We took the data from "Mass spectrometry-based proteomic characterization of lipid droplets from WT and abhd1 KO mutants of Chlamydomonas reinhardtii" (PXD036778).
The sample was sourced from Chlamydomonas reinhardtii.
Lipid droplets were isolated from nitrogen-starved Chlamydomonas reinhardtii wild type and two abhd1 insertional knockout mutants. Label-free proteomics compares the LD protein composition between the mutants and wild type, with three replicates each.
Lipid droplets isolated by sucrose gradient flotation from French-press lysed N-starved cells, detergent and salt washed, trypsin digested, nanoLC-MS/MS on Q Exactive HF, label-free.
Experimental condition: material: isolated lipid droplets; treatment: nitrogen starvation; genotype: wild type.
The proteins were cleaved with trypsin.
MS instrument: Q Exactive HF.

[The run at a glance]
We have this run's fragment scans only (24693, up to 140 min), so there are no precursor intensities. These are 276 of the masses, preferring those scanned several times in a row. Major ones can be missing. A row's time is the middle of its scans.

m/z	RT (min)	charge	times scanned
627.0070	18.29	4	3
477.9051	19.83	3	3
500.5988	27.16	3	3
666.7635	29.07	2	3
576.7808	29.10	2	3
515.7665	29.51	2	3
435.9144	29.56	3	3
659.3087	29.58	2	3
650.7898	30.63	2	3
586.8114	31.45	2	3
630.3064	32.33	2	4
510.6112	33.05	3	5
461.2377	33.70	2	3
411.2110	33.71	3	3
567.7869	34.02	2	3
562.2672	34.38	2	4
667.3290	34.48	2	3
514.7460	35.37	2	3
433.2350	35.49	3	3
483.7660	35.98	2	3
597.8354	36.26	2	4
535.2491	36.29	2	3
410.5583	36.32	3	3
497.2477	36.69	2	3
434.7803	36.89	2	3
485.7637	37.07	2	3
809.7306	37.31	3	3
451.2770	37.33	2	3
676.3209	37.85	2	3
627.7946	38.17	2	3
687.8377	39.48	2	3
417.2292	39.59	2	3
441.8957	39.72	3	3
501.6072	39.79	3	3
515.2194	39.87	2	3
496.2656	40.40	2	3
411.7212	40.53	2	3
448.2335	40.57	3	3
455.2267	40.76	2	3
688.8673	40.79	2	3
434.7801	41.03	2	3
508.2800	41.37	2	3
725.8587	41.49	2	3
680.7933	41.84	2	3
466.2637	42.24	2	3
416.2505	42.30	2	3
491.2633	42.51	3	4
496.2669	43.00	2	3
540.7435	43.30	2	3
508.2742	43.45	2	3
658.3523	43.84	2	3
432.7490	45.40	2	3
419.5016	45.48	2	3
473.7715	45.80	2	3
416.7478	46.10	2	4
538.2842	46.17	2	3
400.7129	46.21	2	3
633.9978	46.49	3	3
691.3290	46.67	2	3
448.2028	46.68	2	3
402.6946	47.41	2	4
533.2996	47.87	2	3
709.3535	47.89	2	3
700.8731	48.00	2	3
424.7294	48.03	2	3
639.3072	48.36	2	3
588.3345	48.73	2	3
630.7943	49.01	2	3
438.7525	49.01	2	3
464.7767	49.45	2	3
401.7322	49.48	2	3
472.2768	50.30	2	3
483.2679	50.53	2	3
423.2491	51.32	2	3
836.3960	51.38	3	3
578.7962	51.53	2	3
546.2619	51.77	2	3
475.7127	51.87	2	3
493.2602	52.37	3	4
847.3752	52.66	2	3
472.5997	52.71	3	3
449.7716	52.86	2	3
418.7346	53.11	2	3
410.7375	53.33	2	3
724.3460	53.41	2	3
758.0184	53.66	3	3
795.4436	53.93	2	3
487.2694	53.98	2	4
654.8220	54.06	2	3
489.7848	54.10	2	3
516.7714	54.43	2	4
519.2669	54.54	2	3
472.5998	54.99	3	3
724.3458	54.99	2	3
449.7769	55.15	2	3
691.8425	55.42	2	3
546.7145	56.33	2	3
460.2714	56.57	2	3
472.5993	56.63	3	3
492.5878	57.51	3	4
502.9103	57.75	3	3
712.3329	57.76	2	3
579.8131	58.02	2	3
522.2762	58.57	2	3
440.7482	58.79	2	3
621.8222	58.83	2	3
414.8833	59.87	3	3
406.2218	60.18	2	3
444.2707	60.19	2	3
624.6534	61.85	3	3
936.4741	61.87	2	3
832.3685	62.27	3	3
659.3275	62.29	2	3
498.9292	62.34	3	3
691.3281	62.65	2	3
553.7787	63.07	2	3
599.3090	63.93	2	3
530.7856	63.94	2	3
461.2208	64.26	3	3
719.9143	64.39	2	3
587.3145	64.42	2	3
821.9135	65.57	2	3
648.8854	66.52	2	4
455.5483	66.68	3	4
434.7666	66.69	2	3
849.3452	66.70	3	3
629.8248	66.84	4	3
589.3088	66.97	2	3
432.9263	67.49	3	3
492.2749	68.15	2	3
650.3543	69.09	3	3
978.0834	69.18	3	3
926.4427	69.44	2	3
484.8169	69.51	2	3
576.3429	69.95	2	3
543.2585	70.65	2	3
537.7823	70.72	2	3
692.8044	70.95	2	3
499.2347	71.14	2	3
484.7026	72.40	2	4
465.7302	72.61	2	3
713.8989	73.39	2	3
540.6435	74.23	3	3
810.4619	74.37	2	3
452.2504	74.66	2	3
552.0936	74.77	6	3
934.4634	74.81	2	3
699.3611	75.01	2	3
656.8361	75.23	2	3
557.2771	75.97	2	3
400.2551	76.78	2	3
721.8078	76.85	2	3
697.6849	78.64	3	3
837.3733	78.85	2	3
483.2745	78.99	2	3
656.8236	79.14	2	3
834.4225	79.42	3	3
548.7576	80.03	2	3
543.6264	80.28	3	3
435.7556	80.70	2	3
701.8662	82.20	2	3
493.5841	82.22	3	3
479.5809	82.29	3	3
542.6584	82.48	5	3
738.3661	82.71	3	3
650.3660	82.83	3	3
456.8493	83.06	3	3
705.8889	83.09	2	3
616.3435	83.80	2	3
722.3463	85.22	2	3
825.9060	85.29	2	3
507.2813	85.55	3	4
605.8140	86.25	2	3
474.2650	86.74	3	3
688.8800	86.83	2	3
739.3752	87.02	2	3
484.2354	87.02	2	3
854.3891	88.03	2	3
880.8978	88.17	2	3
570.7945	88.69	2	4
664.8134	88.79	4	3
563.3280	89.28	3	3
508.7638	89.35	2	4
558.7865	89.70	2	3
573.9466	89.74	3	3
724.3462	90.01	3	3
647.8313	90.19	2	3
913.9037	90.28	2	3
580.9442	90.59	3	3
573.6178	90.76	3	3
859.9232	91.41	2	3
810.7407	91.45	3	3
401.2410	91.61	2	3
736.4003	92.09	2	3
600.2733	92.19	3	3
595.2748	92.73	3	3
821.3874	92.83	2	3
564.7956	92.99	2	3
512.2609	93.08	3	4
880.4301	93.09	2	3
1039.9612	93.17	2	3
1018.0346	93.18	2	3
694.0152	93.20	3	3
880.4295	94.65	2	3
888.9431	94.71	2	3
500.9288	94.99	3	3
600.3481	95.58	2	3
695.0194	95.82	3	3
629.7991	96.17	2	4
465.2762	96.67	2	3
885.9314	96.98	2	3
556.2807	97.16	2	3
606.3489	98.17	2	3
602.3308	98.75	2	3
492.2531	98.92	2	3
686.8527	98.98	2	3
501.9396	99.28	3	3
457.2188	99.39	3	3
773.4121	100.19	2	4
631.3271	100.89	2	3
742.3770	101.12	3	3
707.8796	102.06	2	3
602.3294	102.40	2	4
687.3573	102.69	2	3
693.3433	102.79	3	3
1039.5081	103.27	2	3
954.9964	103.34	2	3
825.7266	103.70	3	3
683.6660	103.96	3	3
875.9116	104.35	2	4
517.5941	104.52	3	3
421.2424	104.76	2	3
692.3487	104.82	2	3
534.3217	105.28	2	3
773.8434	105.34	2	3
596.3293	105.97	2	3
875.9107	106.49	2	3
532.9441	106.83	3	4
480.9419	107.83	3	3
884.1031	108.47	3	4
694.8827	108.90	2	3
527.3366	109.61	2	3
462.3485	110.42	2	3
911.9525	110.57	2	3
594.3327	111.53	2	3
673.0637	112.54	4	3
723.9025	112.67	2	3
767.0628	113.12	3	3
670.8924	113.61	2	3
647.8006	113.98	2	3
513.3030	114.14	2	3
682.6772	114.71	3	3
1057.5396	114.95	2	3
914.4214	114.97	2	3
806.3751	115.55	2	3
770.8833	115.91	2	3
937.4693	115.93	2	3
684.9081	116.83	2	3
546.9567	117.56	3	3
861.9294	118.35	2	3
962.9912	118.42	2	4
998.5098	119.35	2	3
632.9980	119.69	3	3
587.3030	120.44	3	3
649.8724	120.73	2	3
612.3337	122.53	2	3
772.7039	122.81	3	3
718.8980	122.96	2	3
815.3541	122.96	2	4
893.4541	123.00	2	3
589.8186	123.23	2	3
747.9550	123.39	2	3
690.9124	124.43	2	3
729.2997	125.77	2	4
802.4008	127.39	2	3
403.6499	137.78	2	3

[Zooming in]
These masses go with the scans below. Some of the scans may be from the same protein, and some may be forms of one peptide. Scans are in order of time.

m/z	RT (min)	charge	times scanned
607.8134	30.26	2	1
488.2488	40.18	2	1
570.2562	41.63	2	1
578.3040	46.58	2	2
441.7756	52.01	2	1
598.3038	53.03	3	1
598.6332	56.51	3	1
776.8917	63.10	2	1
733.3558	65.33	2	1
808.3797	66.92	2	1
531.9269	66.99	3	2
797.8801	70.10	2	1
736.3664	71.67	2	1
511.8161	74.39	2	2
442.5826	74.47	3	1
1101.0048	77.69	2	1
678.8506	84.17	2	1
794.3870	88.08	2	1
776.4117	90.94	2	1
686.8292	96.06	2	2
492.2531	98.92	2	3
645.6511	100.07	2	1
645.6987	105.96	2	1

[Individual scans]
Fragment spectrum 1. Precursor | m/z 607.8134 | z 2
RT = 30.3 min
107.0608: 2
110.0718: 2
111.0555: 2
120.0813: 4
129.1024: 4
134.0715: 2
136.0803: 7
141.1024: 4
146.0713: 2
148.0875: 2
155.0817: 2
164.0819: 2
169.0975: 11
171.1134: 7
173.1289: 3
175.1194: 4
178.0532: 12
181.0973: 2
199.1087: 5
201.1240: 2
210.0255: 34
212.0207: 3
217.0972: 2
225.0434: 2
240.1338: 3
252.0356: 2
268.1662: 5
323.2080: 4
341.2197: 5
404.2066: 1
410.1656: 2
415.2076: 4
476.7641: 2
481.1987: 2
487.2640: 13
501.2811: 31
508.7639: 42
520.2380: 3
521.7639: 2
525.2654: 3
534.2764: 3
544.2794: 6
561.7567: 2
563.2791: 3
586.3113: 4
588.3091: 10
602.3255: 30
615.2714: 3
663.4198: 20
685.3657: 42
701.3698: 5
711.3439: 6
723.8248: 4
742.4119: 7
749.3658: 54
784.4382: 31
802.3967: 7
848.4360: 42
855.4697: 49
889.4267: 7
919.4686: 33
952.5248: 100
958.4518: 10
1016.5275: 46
What each peak is: y1 175.12, y5 501.28, y6 602.33, y7 749.37, y8 848.44, y9 919.47, y10 1016.53, y10(2+) 508.76, b2 199.11, y7-CH4SO 685.37, y8-CH4SO 784.44, y9-CH4SO 855.47, y10-CH4SO 952.52, y10-CH4SO(2+) 476.76, b2-H2O 181.10, a2 171.11, a3 268.17
Sequence: PTPAVM[+15.9949]TPTGAR (0.99)

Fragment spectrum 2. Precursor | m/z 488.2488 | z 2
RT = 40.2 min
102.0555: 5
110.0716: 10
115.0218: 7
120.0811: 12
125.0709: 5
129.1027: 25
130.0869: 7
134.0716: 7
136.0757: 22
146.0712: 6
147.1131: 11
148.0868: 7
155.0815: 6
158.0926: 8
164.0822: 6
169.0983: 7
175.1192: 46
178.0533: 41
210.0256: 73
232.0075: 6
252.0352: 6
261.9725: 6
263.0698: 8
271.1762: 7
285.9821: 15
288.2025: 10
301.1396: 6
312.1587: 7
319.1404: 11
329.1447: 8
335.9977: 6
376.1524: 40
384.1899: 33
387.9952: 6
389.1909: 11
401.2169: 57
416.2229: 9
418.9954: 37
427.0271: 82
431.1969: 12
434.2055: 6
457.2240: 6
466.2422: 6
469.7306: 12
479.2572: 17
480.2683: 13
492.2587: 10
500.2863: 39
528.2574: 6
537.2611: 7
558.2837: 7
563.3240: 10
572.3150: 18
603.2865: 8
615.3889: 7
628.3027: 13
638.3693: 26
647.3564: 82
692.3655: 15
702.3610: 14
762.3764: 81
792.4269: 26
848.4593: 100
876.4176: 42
What each peak is: y1 175.12, y3 401.22, y4 500.29, y5 647.36, y6 762.38, y7 876.42, b3 329.14, y1-NH3 158.09, y3-NH3 384.19, immonium E 102.06, immonium F 120.08
Sequence: VNDFVPER (0.99)

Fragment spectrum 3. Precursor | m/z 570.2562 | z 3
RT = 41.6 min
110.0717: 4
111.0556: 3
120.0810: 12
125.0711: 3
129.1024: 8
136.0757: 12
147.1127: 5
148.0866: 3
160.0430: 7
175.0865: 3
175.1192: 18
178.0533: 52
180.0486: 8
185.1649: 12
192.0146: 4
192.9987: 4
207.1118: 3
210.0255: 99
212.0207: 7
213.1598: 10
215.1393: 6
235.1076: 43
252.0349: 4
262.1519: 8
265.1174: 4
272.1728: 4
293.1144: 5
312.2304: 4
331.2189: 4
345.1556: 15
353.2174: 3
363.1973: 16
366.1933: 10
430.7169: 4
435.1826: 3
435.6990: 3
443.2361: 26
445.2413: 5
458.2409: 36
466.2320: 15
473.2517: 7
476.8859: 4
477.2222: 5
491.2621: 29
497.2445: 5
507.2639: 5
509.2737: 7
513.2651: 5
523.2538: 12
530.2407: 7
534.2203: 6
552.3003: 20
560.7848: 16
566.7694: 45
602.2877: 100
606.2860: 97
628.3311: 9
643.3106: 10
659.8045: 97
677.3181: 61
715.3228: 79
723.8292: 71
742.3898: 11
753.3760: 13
What each peak is: y1 175.12, y2 331.22, y6(2+) 366.19, y7(2+) 430.72, y8(2+) 466.23, y9(2+) 523.25, y10(2+) 566.77, y11(2+) 602.29, y12(2+) 659.80, y13(2+) 723.83, y3-NH3 443.24, y5-NH3 643.31, y13-NH3(2+) 715.32, a2 235.11, immonium F 120.08
Sequence: DFQDASNAEAEAERR (0.99)

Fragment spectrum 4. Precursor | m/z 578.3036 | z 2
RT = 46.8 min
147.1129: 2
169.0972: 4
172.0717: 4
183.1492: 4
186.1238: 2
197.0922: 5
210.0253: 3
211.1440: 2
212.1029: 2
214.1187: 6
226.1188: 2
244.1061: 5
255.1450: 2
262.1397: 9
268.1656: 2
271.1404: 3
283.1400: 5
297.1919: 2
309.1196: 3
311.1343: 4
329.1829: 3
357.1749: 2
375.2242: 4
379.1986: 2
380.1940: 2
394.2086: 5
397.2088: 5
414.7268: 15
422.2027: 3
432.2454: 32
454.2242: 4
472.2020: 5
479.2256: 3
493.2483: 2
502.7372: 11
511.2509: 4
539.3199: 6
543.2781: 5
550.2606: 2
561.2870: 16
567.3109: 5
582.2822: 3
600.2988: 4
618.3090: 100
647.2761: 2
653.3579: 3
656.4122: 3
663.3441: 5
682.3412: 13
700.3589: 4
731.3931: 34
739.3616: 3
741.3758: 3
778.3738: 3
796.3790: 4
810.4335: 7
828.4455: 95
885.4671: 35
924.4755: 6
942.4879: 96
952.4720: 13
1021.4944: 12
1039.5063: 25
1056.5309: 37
What each peak is: y1 147.11, y2 262.14, y3 375.22, y4 432.25, y5 561.29, y6 618.31, y7 731.39, y8 828.45, y8(2+) 414.73, y9 885.47, y10 942.49, y11 1056.53, b2 214.12, b3 271.14, y5-H2O 543.28, y6-H2O 600.30, y8-H2O 810.43, y10-H2O 924.48, y11-NH3 1039.51, b2-NH3 197.09, b4-NH3 311.13, a2 186.12, int NG 172.07, int PL-CO 183.15, int PL 211.14, int GGP 212.10, int GPL 268.17, int LGEG 357.17, int PLGE 397.21, int PLGEGL 567.31
Sequence: VNGGPLGEGLDK (0.99)

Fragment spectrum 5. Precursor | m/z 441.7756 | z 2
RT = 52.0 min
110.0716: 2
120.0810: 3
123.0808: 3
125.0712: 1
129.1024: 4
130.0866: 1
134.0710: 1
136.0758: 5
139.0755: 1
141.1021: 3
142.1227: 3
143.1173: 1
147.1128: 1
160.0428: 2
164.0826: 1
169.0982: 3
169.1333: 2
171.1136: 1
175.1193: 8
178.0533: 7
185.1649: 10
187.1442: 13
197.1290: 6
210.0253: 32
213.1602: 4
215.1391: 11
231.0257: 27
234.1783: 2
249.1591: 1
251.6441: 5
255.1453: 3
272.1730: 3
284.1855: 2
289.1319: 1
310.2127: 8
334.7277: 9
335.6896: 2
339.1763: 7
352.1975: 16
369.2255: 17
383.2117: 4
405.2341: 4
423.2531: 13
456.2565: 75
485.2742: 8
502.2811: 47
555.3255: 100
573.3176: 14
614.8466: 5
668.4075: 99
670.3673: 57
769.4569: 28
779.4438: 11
What each peak is: y1 175.12, y2 272.17, y3 369.23, y4 456.26, y5 555.33, y6 668.41, y7 769.46, b2 215.14, y2-NH3 255.15, y3-NH3 352.20, b2-H2O 197.13, b3-H2O 310.21, a2 187.14, int IV-CO 185.16, int IV 213.16
Sequence: LTIVSPPR (0.99)

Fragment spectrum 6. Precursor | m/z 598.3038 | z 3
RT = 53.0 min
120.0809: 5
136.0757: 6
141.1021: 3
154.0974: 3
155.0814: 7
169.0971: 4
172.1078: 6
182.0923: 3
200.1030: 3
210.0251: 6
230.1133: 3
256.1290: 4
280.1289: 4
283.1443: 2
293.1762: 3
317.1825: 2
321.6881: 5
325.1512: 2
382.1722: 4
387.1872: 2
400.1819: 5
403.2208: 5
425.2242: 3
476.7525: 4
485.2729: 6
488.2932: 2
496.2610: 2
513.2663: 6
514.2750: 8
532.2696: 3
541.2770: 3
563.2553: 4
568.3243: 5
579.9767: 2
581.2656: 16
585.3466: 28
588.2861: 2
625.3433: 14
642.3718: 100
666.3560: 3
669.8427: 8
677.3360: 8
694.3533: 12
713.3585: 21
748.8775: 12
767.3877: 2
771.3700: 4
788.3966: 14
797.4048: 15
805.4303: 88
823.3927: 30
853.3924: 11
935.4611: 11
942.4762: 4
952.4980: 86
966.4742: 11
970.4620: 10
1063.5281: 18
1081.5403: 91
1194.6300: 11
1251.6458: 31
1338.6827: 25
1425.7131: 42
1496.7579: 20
What each peak is: y4 488.29, y5 585.35, y5(2+) 293.18, y6 642.37, y6(2+) 321.69, y7 805.43, y7(2+) 403.22, y8 952.50, y8(2+) 476.75, y9 1081.54, y9(2+) 541.28, y10 1194.63, y11 1251.65, y12 1338.68, y12(2+) 669.84, y13 1425.71, y13(2+) 713.36, y14 1496.76, y14(2+) 748.88, y15(2+) 797.40, b2 200.10, y5-NH3 568.32, y6-NH3 625.34, y9-H2O 1063.53, y9-H2O(2+) 532.27, b2-H2O 182.09, b3-NH3 280.13, b7-H2O 581.27, b8-H2O 694.35, b9-H2O 823.39, b10-H2O 970.46, a2 172.11, int AP-CO 141.10, int GP 155.08, int AP 169.10, int PAS 256.13, int SGIE 387.19, int PASSG 400.18, int GPNR 425.22, int PASSGI 513.27, immonium F 120.08, immonium Y 136.08
Sequence: QAPASSGIEFYGPNRAK (0.99)

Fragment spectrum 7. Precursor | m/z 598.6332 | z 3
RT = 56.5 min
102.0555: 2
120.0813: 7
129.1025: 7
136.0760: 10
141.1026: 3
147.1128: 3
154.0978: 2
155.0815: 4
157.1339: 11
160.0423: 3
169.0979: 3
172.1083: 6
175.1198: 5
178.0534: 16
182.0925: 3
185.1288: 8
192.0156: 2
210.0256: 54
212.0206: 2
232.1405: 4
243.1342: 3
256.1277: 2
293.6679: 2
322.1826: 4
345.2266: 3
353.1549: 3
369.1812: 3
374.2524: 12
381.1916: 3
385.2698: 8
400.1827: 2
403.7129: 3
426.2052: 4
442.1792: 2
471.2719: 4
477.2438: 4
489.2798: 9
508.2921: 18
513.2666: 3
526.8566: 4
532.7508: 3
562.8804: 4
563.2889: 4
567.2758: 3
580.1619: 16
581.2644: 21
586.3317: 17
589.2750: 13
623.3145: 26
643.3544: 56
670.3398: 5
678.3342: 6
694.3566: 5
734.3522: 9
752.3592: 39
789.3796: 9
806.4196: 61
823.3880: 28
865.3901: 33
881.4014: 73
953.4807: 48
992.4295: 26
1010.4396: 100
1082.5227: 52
Compared with scan 6, this peptide measures about 0.99 Da heavier. Moved by the same mass, divided by the ion's charge: that scan's y4 to 489.28, y5 to 586.33, y5(2+) to 293.67, y6 to 643.35, y6(2+) to 322.18.
What each peak is: y1 147.11, y3 374.25, y4 489.28, y5 586.33, y5(2+) 293.67, y6 643.35, y6(2+) 322.18, y7 806.42, y7(2+) 403.71, y8 953.48, y8(2+) 477.24, y9 1082.52, y12(2+) 670.34, y1-H2O 129.10, y4-H2O 471.27, y7-NH3 789.38, b2-H2O 182.09, b7-H2O 581.26, b8-H2O 694.36, b9-H2O 823.39, a2 172.11, int AP-CO 141.10, int GP 155.08, int AP 169.10, int IE 243.13, int PAS 256.13, int PASSG 400.18, int PASSGI 513.27, immonium E 102.06, immonium F 120.08, immonium Y 136.08
Sequence: QAPASSGIEFYGPN[+0.9840]RAK (0.98)

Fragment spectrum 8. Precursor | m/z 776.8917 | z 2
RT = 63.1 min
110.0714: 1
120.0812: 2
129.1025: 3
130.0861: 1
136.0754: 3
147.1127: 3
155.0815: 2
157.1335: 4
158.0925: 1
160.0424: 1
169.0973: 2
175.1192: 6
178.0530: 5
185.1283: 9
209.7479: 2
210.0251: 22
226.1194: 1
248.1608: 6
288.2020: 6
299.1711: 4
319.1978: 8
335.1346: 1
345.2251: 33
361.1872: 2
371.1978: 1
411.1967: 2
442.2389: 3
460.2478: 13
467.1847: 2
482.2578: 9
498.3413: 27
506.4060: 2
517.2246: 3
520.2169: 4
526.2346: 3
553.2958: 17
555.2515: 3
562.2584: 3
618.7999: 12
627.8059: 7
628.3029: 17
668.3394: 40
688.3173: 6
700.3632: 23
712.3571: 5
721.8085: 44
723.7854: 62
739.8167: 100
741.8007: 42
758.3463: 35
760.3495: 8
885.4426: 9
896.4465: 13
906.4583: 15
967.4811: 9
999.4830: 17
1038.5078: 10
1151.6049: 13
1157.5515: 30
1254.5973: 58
What each peak is: y1 147.11, y2 248.16, y3 319.20, y4 482.26, y5 553.30, y6 700.36, y8 885.44, y9 999.48, y11 1157.55, y12 1254.60, y12(2+) 627.81, b2 185.13, b3 299.17, b7 668.34, y1-H2O 129.10, y1-NH3 130.09, y12-H2O(2+) 618.80, a2 157.13, int PGTNNA 555.25, immonium F 120.08, immonium Y 136.08
Sequence: LANPGTNNAFAYATK (0.99)

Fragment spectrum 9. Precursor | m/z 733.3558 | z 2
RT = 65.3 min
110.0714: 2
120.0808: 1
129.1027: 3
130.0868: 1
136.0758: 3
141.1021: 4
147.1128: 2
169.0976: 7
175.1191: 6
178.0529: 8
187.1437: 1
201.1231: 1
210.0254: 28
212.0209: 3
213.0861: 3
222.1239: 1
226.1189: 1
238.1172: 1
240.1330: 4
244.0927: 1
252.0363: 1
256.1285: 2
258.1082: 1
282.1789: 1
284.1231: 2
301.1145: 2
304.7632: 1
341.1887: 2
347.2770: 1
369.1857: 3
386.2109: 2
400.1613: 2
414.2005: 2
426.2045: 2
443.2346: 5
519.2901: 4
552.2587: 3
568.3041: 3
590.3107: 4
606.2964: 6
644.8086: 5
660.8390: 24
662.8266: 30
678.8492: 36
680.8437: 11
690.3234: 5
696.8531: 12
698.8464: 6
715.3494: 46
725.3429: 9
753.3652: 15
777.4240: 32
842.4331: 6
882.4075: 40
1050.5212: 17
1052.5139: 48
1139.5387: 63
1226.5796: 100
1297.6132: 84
What each peak is: y1 175.12, y3 386.21, y4 443.23, y5 606.30, y6 753.37, y7 882.41, y9 1052.51, y10 1139.54, y11 1226.58, y12 1297.61, b2 169.10, b3 240.13, b5 414.20, y3-NH3 369.19, y4-NH3 426.20, b3-H2O 222.12, a2 141.10, int PAS-H2O 238.12, int PAS 256.13, immonium F 120.08, immonium Y 136.08
Sequence: APASSGIEFYGPNR (0.99)

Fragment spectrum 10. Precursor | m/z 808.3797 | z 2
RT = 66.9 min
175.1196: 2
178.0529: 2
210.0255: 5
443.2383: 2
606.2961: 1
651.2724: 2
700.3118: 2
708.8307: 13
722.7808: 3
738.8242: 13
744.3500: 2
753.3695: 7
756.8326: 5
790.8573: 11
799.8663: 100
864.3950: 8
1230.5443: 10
Against scan 9, this peptide measures about 150.05 Da heavier. Recurring here: scan 9's y1, y4, y5 and y6.
What each peak is: y1 175.12, y4 443.24, y5 606.30, y6 753.37, y13(2+) 708.83, y14(2+) 744.35, b12 1230.54, y13-NH3(2+) 700.31, precursor-NH3(2+) 799.87
Sequence: QAPASSGIEFYGPNR + a sodium ion in place of a proton (+21.982 Da) (site open) (0.90)

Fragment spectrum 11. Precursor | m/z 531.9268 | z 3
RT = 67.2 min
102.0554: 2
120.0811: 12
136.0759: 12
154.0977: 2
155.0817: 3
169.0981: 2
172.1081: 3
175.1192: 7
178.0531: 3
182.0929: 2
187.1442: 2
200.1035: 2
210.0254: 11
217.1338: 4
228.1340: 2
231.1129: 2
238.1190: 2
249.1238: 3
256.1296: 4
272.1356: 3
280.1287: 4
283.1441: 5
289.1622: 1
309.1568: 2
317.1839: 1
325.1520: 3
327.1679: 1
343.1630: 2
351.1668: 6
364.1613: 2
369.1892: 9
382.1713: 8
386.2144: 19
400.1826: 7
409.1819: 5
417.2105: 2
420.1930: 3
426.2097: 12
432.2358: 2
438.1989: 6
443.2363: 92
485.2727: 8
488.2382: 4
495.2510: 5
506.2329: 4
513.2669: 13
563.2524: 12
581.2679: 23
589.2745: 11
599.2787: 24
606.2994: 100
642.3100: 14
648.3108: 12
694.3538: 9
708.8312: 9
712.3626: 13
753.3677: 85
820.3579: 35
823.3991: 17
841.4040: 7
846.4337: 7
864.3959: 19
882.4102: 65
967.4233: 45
Compared with scan 10, this peptide measures about 21.99 Da lighter. The peaks in common include that scan's y1, y4, y5 and y6.
What each peak is: y1 175.12, y2 289.16, y3 386.21, y4 443.24, y5 606.30, y6 753.37, y7 882.41, b2 200.10, b7 599.28, b8 712.36, b9 841.40, y2-NH3 272.14, y3-NH3 369.19, y4-NH3 426.21, y5-NH3 589.27, y7-H2O 864.40, b2-H2O 182.09, b3-NH3 280.13, b4-NH3 351.17, b5-NH3 438.20, b7-H2O 581.27, b8-H2O 694.35, b9-H2O 823.40, a2 172.11, int GP 155.08, int AP 169.10, int PAS-H2O 238.12, int PAS 256.13, int APAS 327.17, int PASS 343.16, int PASSG 400.18, int PASSGI 513.27, immonium E 102.06, immonium F 120.08, immonium Y 136.08
Sequence: QAPASSGIEFYGPNR (0.99)

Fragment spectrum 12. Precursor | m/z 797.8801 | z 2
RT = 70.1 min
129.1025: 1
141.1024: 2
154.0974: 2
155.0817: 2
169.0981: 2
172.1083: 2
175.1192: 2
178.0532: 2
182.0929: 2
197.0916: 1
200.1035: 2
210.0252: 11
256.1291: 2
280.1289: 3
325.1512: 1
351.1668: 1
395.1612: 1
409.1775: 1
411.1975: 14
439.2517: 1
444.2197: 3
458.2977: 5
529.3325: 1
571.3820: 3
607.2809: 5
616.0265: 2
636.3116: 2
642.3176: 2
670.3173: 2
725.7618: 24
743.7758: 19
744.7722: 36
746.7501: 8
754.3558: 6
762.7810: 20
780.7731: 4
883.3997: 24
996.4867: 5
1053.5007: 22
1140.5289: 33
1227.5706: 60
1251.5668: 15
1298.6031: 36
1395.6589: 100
Compared with scan 11, this peptide measures about 0.99 Da heavier. The peaks in common include scan 11's b2 and y1. Moved by the same mass: that scan's y4 to 444.22, y5 to 607.28, y6 to 754.36, y7 to 883.40.
What each peak is: y1 175.12, y4 444.22, y5 607.28, y6 754.36, y7 883.40, y8 996.49, y9 1053.50, y10 1140.53, y11 1227.57, y12 1298.60, y13 1395.66, b2 200.10, b2-H2O 182.09, b3-NH3 280.13, b4-NH3 351.17, a2 172.11, int AP-CO 141.10, int GP 155.08, int AP 169.10, int PAS 256.13
Sequence: QAPASSGIEFYGPN[+0.9840]R (0.90)

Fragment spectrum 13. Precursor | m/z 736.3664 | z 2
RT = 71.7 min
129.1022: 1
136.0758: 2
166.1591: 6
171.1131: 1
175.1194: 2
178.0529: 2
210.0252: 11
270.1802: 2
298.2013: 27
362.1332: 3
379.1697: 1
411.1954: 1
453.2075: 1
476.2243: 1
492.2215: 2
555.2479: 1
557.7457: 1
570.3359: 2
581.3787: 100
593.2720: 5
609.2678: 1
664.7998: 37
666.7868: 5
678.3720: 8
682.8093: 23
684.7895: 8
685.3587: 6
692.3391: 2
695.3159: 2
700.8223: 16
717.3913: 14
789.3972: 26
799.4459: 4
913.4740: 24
What each peak is: y5 492.22, y6 593.27, y7 692.34, y8 789.40, b2 171.11, b3 270.18, y1-H2O 129.10, immonium Y 136.08
Sequence: GLVYSYPVTC[+57.0215]AGGK (0.90)

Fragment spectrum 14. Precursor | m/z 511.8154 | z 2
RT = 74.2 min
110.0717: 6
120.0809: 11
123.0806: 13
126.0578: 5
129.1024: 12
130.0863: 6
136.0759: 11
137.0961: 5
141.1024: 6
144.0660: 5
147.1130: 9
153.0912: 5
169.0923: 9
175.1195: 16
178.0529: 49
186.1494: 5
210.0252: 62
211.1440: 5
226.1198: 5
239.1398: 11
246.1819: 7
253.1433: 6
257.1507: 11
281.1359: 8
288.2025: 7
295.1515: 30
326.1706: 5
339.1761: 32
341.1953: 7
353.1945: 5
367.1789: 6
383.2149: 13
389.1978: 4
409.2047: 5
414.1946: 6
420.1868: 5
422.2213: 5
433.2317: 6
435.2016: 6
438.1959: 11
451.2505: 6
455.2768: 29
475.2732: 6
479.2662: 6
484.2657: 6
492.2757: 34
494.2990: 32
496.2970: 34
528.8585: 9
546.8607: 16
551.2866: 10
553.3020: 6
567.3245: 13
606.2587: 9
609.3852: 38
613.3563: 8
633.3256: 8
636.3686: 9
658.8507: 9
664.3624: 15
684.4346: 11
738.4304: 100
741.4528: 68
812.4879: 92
What each peak is: y1 147.11, y2 246.18, y6 684.43, y7 741.45, y8 812.49, y9(2+) 455.28, b2 211.14, b6 551.29, b7 664.36, y1-H2O 129.10, y1-NH3 130.09, a7 636.37, int PAG 226.12, int PDL 326.17, int PAGPD 438.20
Sequence: IPAGPDLIVK (0.99)

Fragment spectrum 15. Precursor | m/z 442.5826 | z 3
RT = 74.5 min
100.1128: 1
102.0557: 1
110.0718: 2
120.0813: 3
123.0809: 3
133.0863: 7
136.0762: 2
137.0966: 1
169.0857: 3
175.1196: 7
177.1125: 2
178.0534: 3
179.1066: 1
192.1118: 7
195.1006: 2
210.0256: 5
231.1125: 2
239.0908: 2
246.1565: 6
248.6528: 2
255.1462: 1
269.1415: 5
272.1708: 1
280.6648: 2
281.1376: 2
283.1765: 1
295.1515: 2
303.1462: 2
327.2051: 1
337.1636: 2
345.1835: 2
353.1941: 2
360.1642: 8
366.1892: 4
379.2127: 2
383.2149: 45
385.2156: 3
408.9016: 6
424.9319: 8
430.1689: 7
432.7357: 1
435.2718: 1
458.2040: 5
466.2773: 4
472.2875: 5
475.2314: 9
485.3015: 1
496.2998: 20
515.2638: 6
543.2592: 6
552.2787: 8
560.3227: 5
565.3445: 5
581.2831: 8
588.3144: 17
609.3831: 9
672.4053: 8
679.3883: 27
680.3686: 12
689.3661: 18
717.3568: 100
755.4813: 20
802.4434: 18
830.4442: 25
What each peak is: y1 175.12, y2 246.16, y3 383.21, y3(2+) 192.11, y4 496.30, y4(2+) 248.65, y5 609.38, b3 475.23, b4 588.31, b5 717.36, b6 830.44, y3-NH3 366.19, y9-NH3(2+) 560.32, b3-NH3 458.20, a5 689.37, a6 802.44, int LIHA 435.27, immonium E 102.06, immonium H 110.07, immonium Y 136.08
Sequence: [+26.0157]-YRELELIHAR (0.80)

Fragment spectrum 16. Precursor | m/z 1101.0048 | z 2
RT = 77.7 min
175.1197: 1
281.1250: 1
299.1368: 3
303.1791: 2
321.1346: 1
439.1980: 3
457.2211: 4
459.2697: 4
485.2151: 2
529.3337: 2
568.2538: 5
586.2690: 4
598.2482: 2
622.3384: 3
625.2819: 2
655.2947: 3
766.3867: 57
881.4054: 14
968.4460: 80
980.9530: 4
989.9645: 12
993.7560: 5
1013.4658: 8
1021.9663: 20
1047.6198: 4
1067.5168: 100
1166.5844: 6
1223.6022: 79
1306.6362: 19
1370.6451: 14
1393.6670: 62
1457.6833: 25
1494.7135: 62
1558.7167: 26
What each peak is: y1 175.12, y2 303.18, y4 459.27, y5 622.34, y7 766.39, y8 881.41, y9 968.45, y10 1067.52, y11 1166.58, y12 1223.60, y13 1370.65, y14 1457.68, y15 1558.72, y20(2+) 1021.97, y13-CH4SO 1306.64, y14-CH4SO 1393.67, y20-CH4SO(2+) 989.96, y20-NH3(2+) 1013.47, b6-H2O 439.20, b7-H2O 625.28, int PGGS 299.14, int PGGSW 485.22
Sequence: GTPGGSWTSM[+15.9949]GVVSDGSYGVQR (0.99)

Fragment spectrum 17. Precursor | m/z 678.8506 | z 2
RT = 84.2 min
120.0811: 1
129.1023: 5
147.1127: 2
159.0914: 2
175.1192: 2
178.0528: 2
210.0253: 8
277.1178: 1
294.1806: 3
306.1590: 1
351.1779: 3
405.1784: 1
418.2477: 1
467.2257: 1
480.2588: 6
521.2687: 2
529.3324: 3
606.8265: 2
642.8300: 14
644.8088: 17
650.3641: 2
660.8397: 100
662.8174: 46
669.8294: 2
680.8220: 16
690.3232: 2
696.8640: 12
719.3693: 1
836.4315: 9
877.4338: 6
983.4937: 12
What each peak is: y1 147.11, y2 294.18, y3 480.26, y5 650.36, y7 836.43, y8 983.49, y10(2+) 606.83, b5 521.27, b9 877.43, y1-H2O 129.10, immonium F 120.08, immonium W 159.09
Sequence: SGTKFGEAVWFK (0.99)

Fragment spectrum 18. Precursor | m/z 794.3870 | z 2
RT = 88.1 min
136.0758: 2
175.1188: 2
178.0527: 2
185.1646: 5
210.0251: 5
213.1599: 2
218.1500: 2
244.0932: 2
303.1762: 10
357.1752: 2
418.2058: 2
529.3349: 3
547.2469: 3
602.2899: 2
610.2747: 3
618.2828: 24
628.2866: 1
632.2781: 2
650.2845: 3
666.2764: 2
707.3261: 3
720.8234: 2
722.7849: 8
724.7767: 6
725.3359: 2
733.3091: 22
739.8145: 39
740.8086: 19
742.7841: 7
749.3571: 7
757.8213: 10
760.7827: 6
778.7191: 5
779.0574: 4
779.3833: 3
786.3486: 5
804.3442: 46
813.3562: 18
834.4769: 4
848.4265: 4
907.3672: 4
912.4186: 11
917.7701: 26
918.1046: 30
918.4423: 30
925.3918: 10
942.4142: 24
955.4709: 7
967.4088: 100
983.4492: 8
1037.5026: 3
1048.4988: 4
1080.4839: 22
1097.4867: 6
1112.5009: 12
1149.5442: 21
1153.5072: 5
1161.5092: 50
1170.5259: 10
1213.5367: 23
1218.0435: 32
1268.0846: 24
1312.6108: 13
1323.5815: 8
What each peak is: y1 175.12, y5 666.28, y6 813.36, y7 912.42, y8 983.45, y9 1112.50, y10 1213.54, y5-CH4SO 602.29, y6-CH4SO 749.36, y7-CH4SO 848.43, y9-CH4SO 1048.50, y10-CH4SO 1149.54, y11-CH4SO 1312.61, immonium Y 136.08
Sequence: LPYTEAVFNETM[+15.9949]R picked at isotope +1 (0.75)

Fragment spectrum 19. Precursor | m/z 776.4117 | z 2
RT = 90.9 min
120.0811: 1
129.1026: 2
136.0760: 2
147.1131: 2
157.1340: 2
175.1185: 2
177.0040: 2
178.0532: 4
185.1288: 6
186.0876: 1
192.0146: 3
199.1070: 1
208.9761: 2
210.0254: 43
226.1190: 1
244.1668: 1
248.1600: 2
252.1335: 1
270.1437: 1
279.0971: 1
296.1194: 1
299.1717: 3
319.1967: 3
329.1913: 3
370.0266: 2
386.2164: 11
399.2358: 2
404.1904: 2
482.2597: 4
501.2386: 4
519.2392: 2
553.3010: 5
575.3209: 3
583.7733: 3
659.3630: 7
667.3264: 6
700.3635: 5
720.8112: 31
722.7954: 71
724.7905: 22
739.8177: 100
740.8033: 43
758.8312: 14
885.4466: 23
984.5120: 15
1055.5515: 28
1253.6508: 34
What each peak is: y1 147.11, y2 248.16, y3 319.20, y4 482.26, y5 553.30, y6 700.36, y8 885.45, y9 984.51, y10 1055.55, y12 1253.65, b2 185.13, b3 299.17, y1-H2O 129.10, a2 157.13, int PTA-H2O 252.13, int PTA 270.14, int NAFA 404.19, immonium F 120.08, immonium Y 136.08
Sequence: LANPTAVNAFAYATK (0.99)

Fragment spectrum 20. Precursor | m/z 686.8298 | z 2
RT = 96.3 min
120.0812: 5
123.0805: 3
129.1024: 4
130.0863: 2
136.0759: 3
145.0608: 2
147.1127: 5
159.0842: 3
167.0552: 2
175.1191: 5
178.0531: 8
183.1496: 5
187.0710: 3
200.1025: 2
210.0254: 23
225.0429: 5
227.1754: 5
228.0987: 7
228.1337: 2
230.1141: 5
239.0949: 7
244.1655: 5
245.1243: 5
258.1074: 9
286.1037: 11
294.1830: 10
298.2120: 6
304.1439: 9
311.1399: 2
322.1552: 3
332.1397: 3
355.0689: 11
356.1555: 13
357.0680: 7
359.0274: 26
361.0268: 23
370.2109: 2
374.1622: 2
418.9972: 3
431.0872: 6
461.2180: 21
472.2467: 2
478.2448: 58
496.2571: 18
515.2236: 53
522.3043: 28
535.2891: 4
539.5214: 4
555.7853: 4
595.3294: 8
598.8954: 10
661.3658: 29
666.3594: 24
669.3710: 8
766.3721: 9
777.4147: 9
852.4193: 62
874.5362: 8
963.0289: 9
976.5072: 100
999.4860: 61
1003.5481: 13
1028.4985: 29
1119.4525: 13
What each peak is: y1 147.11, y2 294.18, y3 496.26, y4 595.33, y5 666.36, y7 852.42, y8 999.49, b2 145.06, b4 374.16, y1-H2O 129.10, y1-NH3 130.09, y3-H2O 478.24, b3-H2O 228.10, b4-H2O 356.16, int GEA 258.11, immonium F 120.08
Sequence: SGTQFGEAVW[+15.9949]FK (0.90)

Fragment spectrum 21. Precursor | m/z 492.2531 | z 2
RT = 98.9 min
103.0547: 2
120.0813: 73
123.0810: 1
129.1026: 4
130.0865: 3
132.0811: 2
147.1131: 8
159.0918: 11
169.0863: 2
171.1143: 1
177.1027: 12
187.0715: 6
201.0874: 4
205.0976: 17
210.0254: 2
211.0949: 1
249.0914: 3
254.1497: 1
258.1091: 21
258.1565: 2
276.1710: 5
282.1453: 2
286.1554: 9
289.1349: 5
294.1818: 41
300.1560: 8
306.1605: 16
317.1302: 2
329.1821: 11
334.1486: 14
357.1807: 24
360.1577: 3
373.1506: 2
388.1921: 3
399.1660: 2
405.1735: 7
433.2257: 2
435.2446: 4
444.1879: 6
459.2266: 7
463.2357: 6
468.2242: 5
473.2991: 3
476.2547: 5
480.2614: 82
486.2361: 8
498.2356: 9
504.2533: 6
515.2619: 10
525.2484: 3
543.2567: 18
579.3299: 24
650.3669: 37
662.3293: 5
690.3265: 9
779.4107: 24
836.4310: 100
Relative to scan 17, this peptide measures about 373.19 Da lighter. Recurring here: that scan's y1, y2, y3, y5 and y7.
What each peak is: y1 147.11, y2 294.18, y3 480.26, y4 579.33, y5 650.37, y6 779.41, y7 836.43, b2 205.10, b4 405.17, b6 690.33, y1-H2O 129.10, y1-NH3 130.09, y2-H2O 276.17, y3-NH3 463.24, b5-H2O 486.24, a2 177.10, a6 662.33, int AV 171.11, int GE 187.07, int EA 201.09, int GEA 258.11, int EAV-H2O 282.15, int VW 286.16, int EAV 300.16, int VWF 433.23, immonium F 120.08, immonium W 159.09
Sequence: FGEAVWFK (0.99)

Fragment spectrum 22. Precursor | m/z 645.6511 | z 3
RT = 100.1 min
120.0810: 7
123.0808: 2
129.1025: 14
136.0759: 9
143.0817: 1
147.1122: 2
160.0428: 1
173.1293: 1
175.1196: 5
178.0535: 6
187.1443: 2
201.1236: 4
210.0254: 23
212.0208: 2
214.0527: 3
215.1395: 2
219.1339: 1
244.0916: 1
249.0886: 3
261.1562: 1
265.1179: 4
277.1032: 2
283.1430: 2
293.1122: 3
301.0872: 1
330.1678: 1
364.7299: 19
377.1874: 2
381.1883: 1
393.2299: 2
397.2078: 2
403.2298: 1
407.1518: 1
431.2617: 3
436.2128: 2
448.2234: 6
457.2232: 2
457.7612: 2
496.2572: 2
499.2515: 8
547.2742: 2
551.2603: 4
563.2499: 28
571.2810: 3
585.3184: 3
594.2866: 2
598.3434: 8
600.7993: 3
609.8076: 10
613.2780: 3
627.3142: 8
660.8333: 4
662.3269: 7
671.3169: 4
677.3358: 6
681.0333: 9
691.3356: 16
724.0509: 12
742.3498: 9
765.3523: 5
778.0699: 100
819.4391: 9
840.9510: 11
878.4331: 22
What each peak is: y2 219.13, b2 249.09, b3 377.19, b4 448.22, b5 563.25, b11(2+) 609.81, b12(2+) 691.34, y2-H2O 201.12, b5-CH4SO 499.25, b8-H2O(2+) 436.21, b11-H2O(2+) 600.80, int SLE 330.17, immonium F 120.08, immonium Y 136.08
Sequence: TM[+15.9949]KADPTKSLEYFSTLS (0.90)

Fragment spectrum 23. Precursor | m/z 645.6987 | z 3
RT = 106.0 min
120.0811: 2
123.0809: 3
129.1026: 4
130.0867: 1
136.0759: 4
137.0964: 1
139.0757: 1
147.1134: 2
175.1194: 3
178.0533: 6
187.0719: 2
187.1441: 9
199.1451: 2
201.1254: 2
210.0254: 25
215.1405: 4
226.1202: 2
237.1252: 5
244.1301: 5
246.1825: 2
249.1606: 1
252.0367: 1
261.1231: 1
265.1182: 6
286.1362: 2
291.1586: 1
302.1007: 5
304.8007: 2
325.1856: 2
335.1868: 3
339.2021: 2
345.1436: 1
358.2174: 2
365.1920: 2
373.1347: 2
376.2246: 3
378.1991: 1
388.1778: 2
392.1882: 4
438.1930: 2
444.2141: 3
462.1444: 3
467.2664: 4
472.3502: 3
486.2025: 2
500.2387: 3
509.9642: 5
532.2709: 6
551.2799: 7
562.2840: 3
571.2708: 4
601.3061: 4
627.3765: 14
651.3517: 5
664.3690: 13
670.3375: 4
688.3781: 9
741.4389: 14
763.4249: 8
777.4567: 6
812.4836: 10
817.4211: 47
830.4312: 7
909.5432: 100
Compared with scan 14, this peptide measures about 912.46 Da heavier. The peaks in common include scan 14's y1, y2, y7 and y8.
What each peak is: y1 147.11, y2 246.18, y4 472.35, y7 741.44, y8 812.48, y9 909.54, b2 187.07, b4 373.13, b6 571.27, b7 670.34, y1-H2O 129.10, y1-NH3 130.09, int PAG 226.12, int N[+0.9840]GE 302.10, int IPAG 339.20, int PAGPDL 551.28
Sequence: AN[+0.9840]GEVVVDKIPAGPDLIVK (0.98)

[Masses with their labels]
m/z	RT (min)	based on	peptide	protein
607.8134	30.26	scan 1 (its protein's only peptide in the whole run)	PTPAVM[+15.9949]TPTGAR	Uncharacterized protein (A0A2K3E251) (rests on one peptide)
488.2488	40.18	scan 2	VNDFVPER	Uncharacterized protein (A8ITR3)
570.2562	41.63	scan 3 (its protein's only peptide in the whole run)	DFQDASNAEAEAERR	Arf-GAP domain-containing protein (A0A2K3CPX5) (rests on one peptide)
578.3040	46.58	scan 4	VNGGPLGEGLDK	a variant or close relative of cabII-1
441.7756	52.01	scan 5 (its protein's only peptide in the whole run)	LTIVSPPR	Mitochondrial import inner membrane translocase subunit Tim21 (A0A2K3DF96) (rests on one peptide)
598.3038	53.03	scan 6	QAPASSGIEFYGPNRAK	a variant or close relative of cabII-1
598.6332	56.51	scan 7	QAPASSGIEFYGPN[+0.9840]RAK	a variant or close relative of cabII-1
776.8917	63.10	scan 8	LANPGTNNAFAYATK	a variant or close relative of cabII-1
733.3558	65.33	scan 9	APASSGIEFYGPNR	a variant or close relative of cabII-1
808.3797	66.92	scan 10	QAPASSGIEFYGPNR with a sodium ion in place of a proton (+21.982 Da) (unlocalised)	a variant or close relative of cabII-1
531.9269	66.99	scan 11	QAPASSGIEFYGPNR	a variant or close relative of cabII-1
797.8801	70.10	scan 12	QAPASSGIEFYGPN[+0.9840]R	a variant or close relative of cabII-1
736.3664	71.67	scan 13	GLVYSYPVTC[+57.0215]AGGK	Malate dehydrogenase (A0A2K3E3Q0)
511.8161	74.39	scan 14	IPAGPDLIVK	petA
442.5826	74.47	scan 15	[+26.0157]-YRELELIHAR (uncertain)	cabII-1, if the peptide is right
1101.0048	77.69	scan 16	GTPGGSWTSM[+15.9949]GVVSDGSYGVQR	Malate dehydrogenase (A0A2K3E3Q0)
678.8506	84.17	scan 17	SGTKFGEAVWFK	cabII-1
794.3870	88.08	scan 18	LPYTEAVFNETM[+15.9949]R picked at isotope +1 (uncertain)	Uncharacterized protein (A8ITR3), if the peptide is right
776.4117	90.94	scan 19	LANPTAVNAFAYATK	a variant or close relative of cabII-1
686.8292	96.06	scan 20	SGTQFGEAVW[+15.9949]FK	a variant or close relative of cabII-1
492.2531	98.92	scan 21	FGEAVWFK	cabII-1
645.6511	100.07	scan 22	TM[+15.9949]KADPTKSLEYFSTLS	Peroxiredoxin (A8I2V3)
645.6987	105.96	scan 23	AN[+0.9840]GEVVVDKIPAGPDLIVK	petA

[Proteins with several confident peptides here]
- Scans 4, 6, 7, 8, 9, 10, 11, 12, 17, 19, 20 and 21: 9 peptides of Chlorophyll a-b binding protein of LHCII type I, chloroplastic (cabII-1, P14273) or of its close relatives. Scan 15 may belong here too.
- Scans 13 and 16: 2 peptides of Malate dehydrogenase (CHLRE_02g145800v5, A0A2K3E3Q0). These scans cover residues 286-321 of its 360 residues.
- Scans 14 and 23: 2 peptides of Cytochrome f (petA, P23577). These scans cover residues 230-248 of its 317 residues.